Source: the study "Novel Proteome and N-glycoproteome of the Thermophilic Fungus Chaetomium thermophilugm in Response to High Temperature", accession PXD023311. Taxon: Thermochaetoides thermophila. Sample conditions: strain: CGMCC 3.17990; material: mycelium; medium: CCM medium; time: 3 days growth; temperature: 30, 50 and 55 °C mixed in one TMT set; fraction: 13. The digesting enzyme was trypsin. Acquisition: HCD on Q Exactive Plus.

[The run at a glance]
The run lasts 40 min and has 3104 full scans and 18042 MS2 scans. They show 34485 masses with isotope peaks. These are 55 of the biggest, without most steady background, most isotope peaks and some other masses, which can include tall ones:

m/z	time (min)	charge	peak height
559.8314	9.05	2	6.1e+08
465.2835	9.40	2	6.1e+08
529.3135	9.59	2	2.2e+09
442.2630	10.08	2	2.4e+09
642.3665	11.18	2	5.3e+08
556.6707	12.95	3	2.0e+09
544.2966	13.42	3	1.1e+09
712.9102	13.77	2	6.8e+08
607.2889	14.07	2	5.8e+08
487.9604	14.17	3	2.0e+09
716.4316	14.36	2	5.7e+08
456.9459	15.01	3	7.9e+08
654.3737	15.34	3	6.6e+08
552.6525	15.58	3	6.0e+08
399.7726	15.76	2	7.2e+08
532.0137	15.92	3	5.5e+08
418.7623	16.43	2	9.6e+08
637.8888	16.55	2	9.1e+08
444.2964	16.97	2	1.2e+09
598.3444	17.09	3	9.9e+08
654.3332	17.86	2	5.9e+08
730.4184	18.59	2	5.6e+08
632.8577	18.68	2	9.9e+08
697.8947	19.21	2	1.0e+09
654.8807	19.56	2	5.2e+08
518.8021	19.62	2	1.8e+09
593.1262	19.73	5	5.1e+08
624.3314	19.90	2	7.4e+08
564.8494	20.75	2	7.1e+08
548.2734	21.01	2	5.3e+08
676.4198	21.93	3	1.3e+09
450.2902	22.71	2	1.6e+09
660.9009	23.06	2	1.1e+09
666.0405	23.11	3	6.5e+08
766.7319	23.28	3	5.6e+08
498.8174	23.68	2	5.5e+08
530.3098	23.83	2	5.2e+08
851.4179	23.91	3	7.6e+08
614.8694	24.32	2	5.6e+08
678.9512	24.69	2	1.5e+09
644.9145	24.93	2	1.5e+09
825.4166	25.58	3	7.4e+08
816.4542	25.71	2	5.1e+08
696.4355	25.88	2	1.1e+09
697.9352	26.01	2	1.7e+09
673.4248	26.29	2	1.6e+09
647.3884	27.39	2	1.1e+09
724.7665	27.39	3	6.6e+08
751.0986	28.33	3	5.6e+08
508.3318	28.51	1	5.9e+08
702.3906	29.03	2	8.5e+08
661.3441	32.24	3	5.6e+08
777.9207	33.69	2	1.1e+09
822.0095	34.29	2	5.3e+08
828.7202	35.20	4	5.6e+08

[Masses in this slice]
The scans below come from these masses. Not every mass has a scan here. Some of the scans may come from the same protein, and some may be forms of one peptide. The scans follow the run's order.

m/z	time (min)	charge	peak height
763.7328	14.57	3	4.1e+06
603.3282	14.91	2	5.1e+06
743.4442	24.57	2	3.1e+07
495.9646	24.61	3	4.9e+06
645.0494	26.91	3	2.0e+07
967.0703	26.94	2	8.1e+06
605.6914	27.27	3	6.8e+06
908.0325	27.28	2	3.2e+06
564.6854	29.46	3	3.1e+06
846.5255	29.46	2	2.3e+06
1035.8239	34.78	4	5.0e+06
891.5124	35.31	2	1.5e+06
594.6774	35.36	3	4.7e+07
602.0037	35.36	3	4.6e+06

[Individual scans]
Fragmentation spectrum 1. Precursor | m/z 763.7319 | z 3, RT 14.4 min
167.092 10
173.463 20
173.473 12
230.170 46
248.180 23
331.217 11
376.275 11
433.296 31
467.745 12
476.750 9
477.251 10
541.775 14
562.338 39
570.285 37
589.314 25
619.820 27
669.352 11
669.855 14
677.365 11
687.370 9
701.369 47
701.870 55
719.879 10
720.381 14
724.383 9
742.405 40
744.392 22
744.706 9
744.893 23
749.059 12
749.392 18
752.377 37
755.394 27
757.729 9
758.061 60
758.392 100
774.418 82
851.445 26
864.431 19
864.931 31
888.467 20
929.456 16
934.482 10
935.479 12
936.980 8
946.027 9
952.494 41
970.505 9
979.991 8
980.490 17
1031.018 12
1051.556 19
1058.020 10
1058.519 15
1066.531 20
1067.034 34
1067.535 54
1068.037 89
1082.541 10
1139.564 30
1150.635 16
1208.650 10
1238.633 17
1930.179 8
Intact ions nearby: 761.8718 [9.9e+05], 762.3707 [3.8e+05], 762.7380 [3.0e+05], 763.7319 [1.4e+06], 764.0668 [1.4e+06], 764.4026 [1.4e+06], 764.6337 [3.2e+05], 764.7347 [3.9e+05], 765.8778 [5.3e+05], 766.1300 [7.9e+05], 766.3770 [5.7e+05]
Proposed sequence: (+229.16)-TSGNYVTVVGH(+57.02)NPDEGK(+229.16)
Probability correct: 90%
Annotated peaks: 230.17 is tag ion, 331.22 is b1+, 376.28 is y1+, 433.30 is y2+, 541.78 is y7++, 562.34 is y3+, 570.29 is y8++, 589.31 is b4+, 619.82 is y9++, 669.35 is y10++, 669.86 is y10++ iso1, 677.37 is y4+, 701.37 is b11++, 701.87 is b11++ iso1, 719.88 is y11++, 720.38 is y11++ iso1, 724.38 is a5+, 749.39 is b12-H2O++, 752.38 is b5+, 757.73 is precursor-H2O+++, 758.06 is precursor-NH3+++, 758.39 is b12++, 774.42 is y5+, 851.45 is b6+, 864.43 is b14++, 864.93 is b14++ iso1, 888.47 is y6+, 934.48 is b7-H2O+, 935.48 is b7-H2O+ iso1, 952.49 is b7+, 979.99 is y16++, 980.49 is y16++ iso1, 1051.56 is b8+, 1082.54 is y7+, 1139.56 is y8+, 1150.64 is b9+, 1238.63 is y9+

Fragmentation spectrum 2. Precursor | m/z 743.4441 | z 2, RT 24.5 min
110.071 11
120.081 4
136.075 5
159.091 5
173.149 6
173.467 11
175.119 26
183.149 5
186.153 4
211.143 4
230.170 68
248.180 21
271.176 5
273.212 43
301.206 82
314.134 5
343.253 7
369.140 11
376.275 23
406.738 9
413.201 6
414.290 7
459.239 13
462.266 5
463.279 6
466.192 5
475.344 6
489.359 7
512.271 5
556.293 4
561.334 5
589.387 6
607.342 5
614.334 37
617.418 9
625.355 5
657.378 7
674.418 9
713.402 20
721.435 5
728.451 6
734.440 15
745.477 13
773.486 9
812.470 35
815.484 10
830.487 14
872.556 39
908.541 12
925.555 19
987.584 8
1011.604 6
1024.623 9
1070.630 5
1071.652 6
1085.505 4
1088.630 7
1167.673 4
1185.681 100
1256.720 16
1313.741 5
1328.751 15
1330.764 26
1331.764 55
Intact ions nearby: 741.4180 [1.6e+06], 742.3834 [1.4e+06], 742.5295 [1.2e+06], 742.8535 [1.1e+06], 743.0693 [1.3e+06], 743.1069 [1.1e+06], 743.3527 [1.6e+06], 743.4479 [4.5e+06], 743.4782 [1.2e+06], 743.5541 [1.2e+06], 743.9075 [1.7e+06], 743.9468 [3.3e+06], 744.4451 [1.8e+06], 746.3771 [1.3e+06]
Proposed sequence: (+229.16)-APTDVVIVSSLR
Probability correct: 99%
Annotated peaks: 175.12 is y1+, 230.17 is tag ion, 271.18 is y2-NH3+, 273.21 is a1+, 301.21 is b1+, 314.13 is internal PTD, 413.20 is internal PTDV, 462.27 is y4+, 512.27 is internal PTDVV, 561.33 is y5+, 614.33 is b4+, 625.36 is internal PTDVVI, 674.42 is y6+, 713.40 is b5+, 734.44 is precursor-H2O++, 773.49 is y7+, 812.47 is b6+, 872.56 is y8+, 925.56 is b7+, 987.58 is y9+, 1024.62 is b8+, 1088.63 is y10+, 1167.67 is y11-H2O+, 1185.68 is y11+

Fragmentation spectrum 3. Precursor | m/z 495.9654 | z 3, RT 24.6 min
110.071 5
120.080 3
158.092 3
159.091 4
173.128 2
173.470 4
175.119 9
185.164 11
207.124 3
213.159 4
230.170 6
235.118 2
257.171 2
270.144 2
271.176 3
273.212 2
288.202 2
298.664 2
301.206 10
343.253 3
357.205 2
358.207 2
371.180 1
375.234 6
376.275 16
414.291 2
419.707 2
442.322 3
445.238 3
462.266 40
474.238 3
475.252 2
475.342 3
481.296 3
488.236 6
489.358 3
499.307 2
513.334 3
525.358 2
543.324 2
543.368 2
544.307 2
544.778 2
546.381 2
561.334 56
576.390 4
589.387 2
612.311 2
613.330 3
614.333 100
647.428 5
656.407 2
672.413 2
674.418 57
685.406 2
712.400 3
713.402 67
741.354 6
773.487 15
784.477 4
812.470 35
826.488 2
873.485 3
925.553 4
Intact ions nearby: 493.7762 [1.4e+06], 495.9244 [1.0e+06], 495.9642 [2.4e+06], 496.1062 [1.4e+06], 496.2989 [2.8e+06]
Same neutral mass as scan 2, at another charge and at about the same time. Shared peaks include scan 2's b5+, b6+, b7+, y1+, y4+, y5+, y6+ and y7+.
Proposed sequence: (+229.16)-APTDVVIVSSLR
Probability correct: 99%
Annotated peaks: 158.09 is y1-NH3+, 175.12 is y1+, 185.16 is internal VI-CO, 213.16 is internal VI, 230.17 is tag ion, 271.18 is y2-NH3+, 273.21 is a1+, 288.20 is y2+, 301.21 is b1+, 358.21 is y3-NH3+, 375.23 is y3+, 445.24 is y4-NH3+, 462.27 is y4+, 481.30 is b3-H2O+, 499.31 is b3+, 543.32 is y5-H2O+, 544.31 is y5-NH3+, 561.33 is y5+, 614.33 is b4+, 656.41 is y6-H2O+, 674.42 is y6+, 685.41 is a5+, 713.40 is b5+, 773.49 is y7+, 784.48 is a6+, 812.47 is b6+, 925.55 is b7+

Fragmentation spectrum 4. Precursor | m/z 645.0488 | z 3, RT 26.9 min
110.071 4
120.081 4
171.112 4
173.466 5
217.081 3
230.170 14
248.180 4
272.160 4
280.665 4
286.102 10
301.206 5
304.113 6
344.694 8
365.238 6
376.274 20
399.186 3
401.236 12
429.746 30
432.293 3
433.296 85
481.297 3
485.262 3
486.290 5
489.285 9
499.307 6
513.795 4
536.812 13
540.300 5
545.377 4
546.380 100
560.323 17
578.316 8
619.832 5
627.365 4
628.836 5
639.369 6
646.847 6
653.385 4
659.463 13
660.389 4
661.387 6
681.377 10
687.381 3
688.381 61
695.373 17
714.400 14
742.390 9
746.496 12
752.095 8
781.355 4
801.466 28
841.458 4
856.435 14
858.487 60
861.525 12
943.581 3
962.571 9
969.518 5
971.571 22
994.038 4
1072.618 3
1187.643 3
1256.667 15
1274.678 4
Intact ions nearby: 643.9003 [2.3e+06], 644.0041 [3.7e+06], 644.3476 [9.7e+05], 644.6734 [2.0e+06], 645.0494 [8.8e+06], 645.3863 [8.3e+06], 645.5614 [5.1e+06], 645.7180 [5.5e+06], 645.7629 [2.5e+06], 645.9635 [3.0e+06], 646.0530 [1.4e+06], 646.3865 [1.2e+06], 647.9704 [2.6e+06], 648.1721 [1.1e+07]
Proposed sequence: (+229.16)-STAAQLGLTDSIIGK(+229.16)
Probability correct: 99%
Annotated peaks: 171.11 is internal LG, 217.08 is internal TD, 230.17 is tag ion, 272.16 is internal GLT, 286.10 is internal TDS-H2O, 304.11 is internal TDS, 365.24 is y5-NH3++, 376.27 is y1+, 433.30 is y2+, 489.29 is b3+, 546.38 is y3+, 560.32 is b4+, 639.37 is precursor-NH3+++, 659.46 is y4+, 660.39 is a5+, 688.38 is b5+, 746.50 is y5+, 801.47 is b6+, 841.46 is b7-NH3+, 858.49 is b7+, 861.53 is y6+, 943.58 is a8+, 962.57 is y7+, 971.57 is b8+, 1072.62 is b9+, 1187.64 is b10+, 1256.67 is b11-H2O+, 1274.68 is b11+

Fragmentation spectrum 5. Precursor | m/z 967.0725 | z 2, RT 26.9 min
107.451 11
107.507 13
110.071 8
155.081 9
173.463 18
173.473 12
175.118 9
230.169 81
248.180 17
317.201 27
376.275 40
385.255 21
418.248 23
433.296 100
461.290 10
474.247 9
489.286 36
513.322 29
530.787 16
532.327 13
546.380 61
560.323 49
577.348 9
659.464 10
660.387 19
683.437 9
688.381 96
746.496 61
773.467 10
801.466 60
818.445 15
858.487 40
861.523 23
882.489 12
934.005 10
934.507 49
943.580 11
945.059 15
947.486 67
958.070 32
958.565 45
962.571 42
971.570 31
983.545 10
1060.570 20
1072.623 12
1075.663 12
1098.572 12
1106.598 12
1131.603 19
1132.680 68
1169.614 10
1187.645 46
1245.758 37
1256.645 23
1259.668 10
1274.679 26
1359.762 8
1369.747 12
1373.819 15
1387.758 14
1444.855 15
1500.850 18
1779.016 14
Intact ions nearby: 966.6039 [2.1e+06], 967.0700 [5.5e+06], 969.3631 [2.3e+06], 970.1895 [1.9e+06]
Same neutral mass as scan 4, at another charge and at about the same time. The peaks in common include that scan's b11+, y1+, y2+, y3+, y4+, y5+, y6+ and y7+.
Proposed sequence: (+229.16)-STAAQLGLTDSIIGK(+229.16)
Probability correct: 99%
Annotated peaks: 230.17 is tag ion, 317.20 is b1+, 376.28 is y1+, 418.25 is b2+, 433.30 is y2+, 461.29 is a3+, 489.29 is b3+, 532.33 is a4+, 546.38 is y3+, 560.32 is b4+, 659.46 is y4+, 660.39 is a5+, 688.38 is b5+, 746.50 is y5+, 773.47 is a6+, 801.47 is b6+, 858.49 is b7+, 861.52 is y6+, 943.58 is a8+, 958.07 is precursor-H2O++, 958.57 is precursor-NH3++, 962.57 is y7+, 971.57 is b8+, 1072.62 is b9+, 1075.66 is y8+, 1132.68 is y9+, 1187.65 is b10+, 1245.76 is y10+, 1274.68 is b11+, 1359.76 is a12+, 1369.75 is b12-H2O+, 1373.82 is y11+, 1387.76 is b12+, 1444.86 is y12+, 1500.85 is b13+

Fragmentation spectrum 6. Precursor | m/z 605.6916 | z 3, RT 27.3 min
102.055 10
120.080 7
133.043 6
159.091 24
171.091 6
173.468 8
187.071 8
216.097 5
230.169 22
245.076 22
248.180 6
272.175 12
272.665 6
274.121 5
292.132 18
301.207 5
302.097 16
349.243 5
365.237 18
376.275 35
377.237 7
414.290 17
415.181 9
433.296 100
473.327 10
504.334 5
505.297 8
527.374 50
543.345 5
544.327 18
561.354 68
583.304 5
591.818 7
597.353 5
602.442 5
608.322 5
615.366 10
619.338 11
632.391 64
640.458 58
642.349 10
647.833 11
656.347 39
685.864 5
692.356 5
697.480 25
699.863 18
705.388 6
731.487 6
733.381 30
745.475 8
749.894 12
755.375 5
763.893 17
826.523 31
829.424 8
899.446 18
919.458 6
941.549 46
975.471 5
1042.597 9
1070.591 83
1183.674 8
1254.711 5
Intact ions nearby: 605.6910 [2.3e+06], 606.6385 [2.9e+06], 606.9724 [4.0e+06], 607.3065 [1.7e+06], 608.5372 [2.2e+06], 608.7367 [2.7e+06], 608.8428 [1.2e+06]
Proposed sequence: (+229.16)-ALILGEDELAQGK(+229.16)
Probability correct: 99%
Annotated peaks: 102.06 is imm(E), 187.07 is internal GE, 230.17 is tag ion, 245.08 is internal ED, 272.67 is y3-NH3++, 301.21 is b1+, 302.10 is internal GED, 376.28 is y1+, 414.29 is b2+, 415.18 is internal LGED, 433.30 is y2+, 527.37 is b3+, 543.35 is y3-H2O+, 544.33 is y3-NH3+, 561.35 is y3+, 615.37 is y4-NH3+, 632.39 is y4+, 640.46 is b4+, 697.48 is b5+, 745.48 is y5+, 826.52 is b6+, 941.55 is b7+, 1042.60 is a8+, 1070.59 is b8+, 1183.67 is b9+, 1254.71 is b10+

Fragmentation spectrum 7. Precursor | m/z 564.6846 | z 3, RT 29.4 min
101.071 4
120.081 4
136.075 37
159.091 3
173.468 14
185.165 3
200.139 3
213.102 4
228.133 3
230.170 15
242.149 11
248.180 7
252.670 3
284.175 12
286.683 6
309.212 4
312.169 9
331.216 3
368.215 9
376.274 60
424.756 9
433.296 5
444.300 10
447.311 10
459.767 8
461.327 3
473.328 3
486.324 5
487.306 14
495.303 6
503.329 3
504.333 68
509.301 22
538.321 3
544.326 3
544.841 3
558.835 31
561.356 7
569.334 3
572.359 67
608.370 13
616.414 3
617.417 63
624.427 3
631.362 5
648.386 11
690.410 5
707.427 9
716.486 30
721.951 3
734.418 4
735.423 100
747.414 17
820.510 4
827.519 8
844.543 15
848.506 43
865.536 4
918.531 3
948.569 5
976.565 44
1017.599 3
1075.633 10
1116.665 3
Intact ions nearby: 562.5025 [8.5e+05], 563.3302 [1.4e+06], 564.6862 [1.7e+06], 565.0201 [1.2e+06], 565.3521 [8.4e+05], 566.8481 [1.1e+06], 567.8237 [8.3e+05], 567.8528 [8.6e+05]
Proposed sequence: (+229.16)-TLQYLQVLQK(+229.16)
Probability correct: 99%
Annotated peaks: 101.07 is imm(Q), 136.08 is imm(Y), 200.14 is internal QV-CO, 228.13 is internal QV, 230.17 is tag ion, 242.15 is internal LQ, 252.67 is y2++, 309.21 is y3++, 331.22 is b1+, 376.27 is y1+, 444.30 is b2+, 486.32 is y2-H2O+, 487.31 is y2-NH3+, 504.33 is y2+, 572.36 is b3+, 617.42 is y3+, 707.43 is a4+, 716.49 is y4+, 735.42 is b4+, 820.51 is a5+, 827.52 is y5-NH3+, 844.54 is y5+, 848.51 is b5+, 948.57 is a6+, 976.57 is b6+, 1075.63 is b7+

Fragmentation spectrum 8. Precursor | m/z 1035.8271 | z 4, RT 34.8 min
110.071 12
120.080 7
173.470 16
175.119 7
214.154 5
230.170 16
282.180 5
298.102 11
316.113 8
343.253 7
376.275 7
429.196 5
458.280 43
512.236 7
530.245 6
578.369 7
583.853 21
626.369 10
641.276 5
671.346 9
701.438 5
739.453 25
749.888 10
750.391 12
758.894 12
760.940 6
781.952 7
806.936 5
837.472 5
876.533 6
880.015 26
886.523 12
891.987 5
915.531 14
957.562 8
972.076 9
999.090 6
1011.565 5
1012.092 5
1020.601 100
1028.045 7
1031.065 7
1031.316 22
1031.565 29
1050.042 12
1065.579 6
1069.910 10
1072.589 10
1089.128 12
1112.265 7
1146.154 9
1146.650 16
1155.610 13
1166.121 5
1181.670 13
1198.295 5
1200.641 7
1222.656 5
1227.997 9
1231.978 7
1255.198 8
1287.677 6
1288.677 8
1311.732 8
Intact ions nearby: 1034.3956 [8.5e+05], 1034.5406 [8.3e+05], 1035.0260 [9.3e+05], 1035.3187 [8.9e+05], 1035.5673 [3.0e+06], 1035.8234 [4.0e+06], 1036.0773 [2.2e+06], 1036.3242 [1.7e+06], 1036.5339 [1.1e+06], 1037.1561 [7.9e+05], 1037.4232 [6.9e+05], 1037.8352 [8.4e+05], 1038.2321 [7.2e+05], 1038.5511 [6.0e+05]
Proposed sequence: (+229.16)-LDPAIFADQSQTLFANHPLAPVPLADLLLRPTPSNR as its M+2 isotope
Probability correct: 90%
Annotated peaks: 110.07 is imm(H), 120.08 is imm(F), 175.12 is y1+, 230.17 is tag ion, 282.18 is internal PAI, 343.25 is b1+, 458.28 is b2+, 583.85 is y10++, 626.37 is b4+, 671.35 is y6+, 739.45 is b5+, 781.95 is y14++, 880.02 is y16++, 886.52 is b6+, 915.53 is y17++, 957.56 is b7+, 972.08 is y18++, 1012.09 is y19-NH3++, 1020.60 is y19++, 1031.07 is precursor-NH3++++, 1031.32 is precursor-NH3++++ iso1, 1031.57 is precursor-NH3++++ iso2, 1050.04 is b17++, 1072.59 is b8+, 1089.13 is y20++, 1146.15 is y21++, 1146.65 is y21++ iso1, 1181.67 is y22++, 1200.64 is b9+, 1255.20 is y23++, 1287.68 is b10+, 1288.68 is b22++, 1311.73 is y24++

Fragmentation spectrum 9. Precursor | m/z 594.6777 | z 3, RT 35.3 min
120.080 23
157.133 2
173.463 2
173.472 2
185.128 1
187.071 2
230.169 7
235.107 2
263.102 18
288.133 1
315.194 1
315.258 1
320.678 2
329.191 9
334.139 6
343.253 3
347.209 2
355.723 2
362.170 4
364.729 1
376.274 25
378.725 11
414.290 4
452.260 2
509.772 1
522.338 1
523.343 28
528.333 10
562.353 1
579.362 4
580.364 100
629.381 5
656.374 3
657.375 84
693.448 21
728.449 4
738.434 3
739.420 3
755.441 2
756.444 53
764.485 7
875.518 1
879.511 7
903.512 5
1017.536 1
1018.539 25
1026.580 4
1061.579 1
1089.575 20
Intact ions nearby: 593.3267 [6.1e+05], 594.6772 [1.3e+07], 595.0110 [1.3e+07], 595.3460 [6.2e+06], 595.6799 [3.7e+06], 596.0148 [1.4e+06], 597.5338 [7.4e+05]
Proposed sequence: (+229.16)-IANEVFDALGFK(+229.16)
Probability correct: 99%
Annotated peaks: 120.08 is imm(F), 157.13 is internal AL-CO, 185.13 is internal AL, 187.07 is internal DA, 230.17 is tag ion, 235.11 is internal FD-CO, 263.10 is internal FD, 315.26 is a1+, 334.14 is internal FDA, 343.25 is b1+, 362.17 is internal VFD, 376.27 is y1+, 414.29 is b2+, 523.34 is y2+, 528.33 is b3+, 562.35 is y3-H2O+, 580.36 is y3+, 629.38 is a4+, 657.38 is b4+, 693.45 is y4+, 728.45 is a5+, 738.43 is b5-H2O+, 739.42 is b5-NH3+, 756.44 is b5+, 764.49 is y5+, 875.52 is a6+, 879.51 is y6+, 903.51 is b6+, 1018.54 is b7+, 1026.58 is y7+, 1061.58 is a8+, 1089.58 is b8+

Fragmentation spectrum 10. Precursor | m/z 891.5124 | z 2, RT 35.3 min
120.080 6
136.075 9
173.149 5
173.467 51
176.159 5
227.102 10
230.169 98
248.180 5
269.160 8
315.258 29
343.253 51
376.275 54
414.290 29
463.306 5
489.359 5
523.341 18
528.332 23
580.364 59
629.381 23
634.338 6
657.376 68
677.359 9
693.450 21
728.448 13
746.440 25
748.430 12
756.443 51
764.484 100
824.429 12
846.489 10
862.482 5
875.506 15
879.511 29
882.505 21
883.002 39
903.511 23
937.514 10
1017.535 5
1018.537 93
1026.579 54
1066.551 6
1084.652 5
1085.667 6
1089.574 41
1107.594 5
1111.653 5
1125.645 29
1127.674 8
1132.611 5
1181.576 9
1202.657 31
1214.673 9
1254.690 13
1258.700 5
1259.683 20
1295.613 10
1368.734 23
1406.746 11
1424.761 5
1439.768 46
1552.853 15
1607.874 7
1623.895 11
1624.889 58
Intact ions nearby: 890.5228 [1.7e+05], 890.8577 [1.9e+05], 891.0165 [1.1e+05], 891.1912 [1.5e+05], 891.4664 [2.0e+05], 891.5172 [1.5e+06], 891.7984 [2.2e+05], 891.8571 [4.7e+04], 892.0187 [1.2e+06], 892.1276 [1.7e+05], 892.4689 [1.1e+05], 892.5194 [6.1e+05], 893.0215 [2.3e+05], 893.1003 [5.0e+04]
The same neutral mass as scan 9, at another charge and at about the same time. Recurring here: scan 9's b8+, y1+, y2+, y3+, y4+, y5+, y6+ and y7+.
Proposed sequence: (+229.16)-IANEVFDALGFK(+229.16)
Probability correct: 99%
Annotated peaks: 120.08 is imm(F), 230.17 is tag ion, 315.26 is a1+, 343.25 is b1+, 376.28 is y1+, 414.29 is b2+, 523.34 is y2+, 528.33 is b3+, 580.36 is y3+, 629.38 is a4+, 657.38 is b4+, 693.45 is y4+, 728.45 is a5+, 756.44 is b5+, 764.48 is y5+, 862.48 is y6-NH3+, 879.51 is y6+, 882.51 is precursor-H2O++, 883.00 is precursor-NH3++, 903.51 is b6+, 1018.54 is b7+, 1026.58 is y7+, 1089.57 is b8+, 1125.65 is y8+, 1202.66 is b9+, 1254.69 is y9+, 1259.68 is b10+, 1368.73 is y10+, 1406.75 is b11+, 1439.77 is y11+
Another precursor seems to contribute: (+229.16)-WFNFIEDNYPEIQEEIK(+229.16) [z=3] - 489.36 is y2+, 677.36 is b3+, 824.43 is b4+, 875.51 is y5+, 937.51 is b5+, 1066.55 is b6+, 1181.58 is b7+, 1214.67 is y8+

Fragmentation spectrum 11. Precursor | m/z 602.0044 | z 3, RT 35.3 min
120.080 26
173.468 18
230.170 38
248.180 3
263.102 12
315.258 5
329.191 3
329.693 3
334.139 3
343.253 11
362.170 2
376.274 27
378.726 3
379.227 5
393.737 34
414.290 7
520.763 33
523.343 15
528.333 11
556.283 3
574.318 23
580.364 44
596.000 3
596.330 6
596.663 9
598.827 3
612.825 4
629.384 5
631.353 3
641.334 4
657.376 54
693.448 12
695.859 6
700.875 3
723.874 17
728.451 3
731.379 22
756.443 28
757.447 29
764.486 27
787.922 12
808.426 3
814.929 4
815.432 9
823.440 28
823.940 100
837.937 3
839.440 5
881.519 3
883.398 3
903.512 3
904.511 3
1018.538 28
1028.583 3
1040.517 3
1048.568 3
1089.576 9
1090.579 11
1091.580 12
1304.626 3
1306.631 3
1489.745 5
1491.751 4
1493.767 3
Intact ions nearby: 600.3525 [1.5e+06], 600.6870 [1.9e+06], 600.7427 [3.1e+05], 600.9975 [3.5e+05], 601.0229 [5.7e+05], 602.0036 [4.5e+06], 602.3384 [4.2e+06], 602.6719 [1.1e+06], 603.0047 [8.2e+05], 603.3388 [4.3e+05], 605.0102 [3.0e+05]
Relative to scan 9, the neutral mass is about 21.98 Da heavier. The peaks in common include scan 9's b4+, b5+, b6+, y1+, y2+, y3+, y4+ and y5+. Shifted by that mass: scan 9's b7+ to 1040.52, y7+ to 1048.57.
Proposed sequence: (+229.16)-IANEVFDALGFK(+229.16), carrying a sodium ion in place of a proton (+21.982 Da) at an undetermined site
Probability correct: 90%
Annotated peaks: 120.08 is imm(F), 230.17 is tag ion, 315.26 is a1+, 343.25 is b1+, 376.27 is y1+, 414.29 is b2+, 523.34 is y2+, 528.33 is b3+, 574.32 is y8++, 580.36 is y3+, 596.00 is precursor-H2O+++, 596.33 is precursor-NH3+++, 596.66 is precursor-NH3+++ iso1, 629.38 is a4+, 657.38 is b4+, 693.45 is y4+, 695.86 is y10++, 728.45 is a5+, 731.38 is y11++, 756.44 is b5+, 764.49 is y5+, 903.51 is b6+, 904.51 is b6+ iso1, 1040.52 is b7+, 1048.57 is y7+

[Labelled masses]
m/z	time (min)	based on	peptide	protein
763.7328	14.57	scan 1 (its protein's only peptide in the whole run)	(+229.16)-TSGNYVTVVGH(+57.02)NPDEGK(+229.16)	60S ribosomal protein L2-like protein (G0S4P8) (rests on one peptide)
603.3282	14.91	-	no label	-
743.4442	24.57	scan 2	(+229.16)-APTDVVIVSSLR	acetyl-CoA C-acyltransferase (G0S994)
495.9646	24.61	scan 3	(+229.16)-APTDVVIVSSLR	acetyl-CoA C-acyltransferase (G0S994)
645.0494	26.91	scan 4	(+229.16)-STAAQLGLTDSIIGK(+229.16)	acetyl-CoA C-acyltransferase (G0S994)
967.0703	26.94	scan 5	(+229.16)-STAAQLGLTDSIIGK(+229.16)	acetyl-CoA C-acyltransferase (G0S994)
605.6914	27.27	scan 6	(+229.16)-ALILGEDELAQGK(+229.16)	Histidine--tRNA ligase, mitochondrial (G0SCM8)
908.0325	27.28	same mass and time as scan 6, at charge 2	(+229.16)-ALILGEDELAQGK(+229.16)	Histidine--tRNA ligase, mitochondrial (G0SCM8)
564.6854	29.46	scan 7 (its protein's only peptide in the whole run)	(+229.16)-TLQYLQVLQK(+229.16)	MED5 (rests on one peptide)
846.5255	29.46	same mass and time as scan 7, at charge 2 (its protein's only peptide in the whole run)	(+229.16)-TLQYLQVLQK(+229.16)	MED5 (rests on one peptide)
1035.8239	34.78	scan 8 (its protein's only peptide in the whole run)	(+229.16)-LDPAIFADQSQTLFANHPLAPVPLADLLLRPTPSNR as its M+2 isotope	MED5 (rests on one peptide)
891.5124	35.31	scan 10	(+229.16)-IANEVFDALGFK(+229.16)	Histidine--tRNA ligase, mitochondrial (G0SCM8)
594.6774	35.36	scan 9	(+229.16)-IANEVFDALGFK(+229.16)	Histidine--tRNA ligase, mitochondrial (G0SCM8)
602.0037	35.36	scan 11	(+229.16)-IANEVFDALGFK(+229.16) with a sodium ion in place of a proton (+21.982 Da) (unlocalised)	Histidine--tRNA ligase, mitochondrial (G0SCM8)

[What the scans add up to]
- Scans 2, 3, 4 and 5: 2 peptides of acetyl-CoA C-acyltransferase (CTHT_0045020, G0S994, Chaetomium thermophilum). These scans cover residues 15-26 and 283-297 of its 419 residues.
- Scans 6, 9, 10 and 11: 2 peptides of Histidine--tRNA ligase, mitochondrial (CTHT_0057790, G0SCM8, Chaetomium thermophilum). These scans cover residues 145-156 and 442-454 of its 520 residues.
- Scans 7 and 8: 2 peptides of Mediator of RNA polymerase II transcription subunit 5 (MED5, G0SGD2, Chaetomium thermophilum). These scans cover residues 31-66 and 73-82 of its 1099 residues.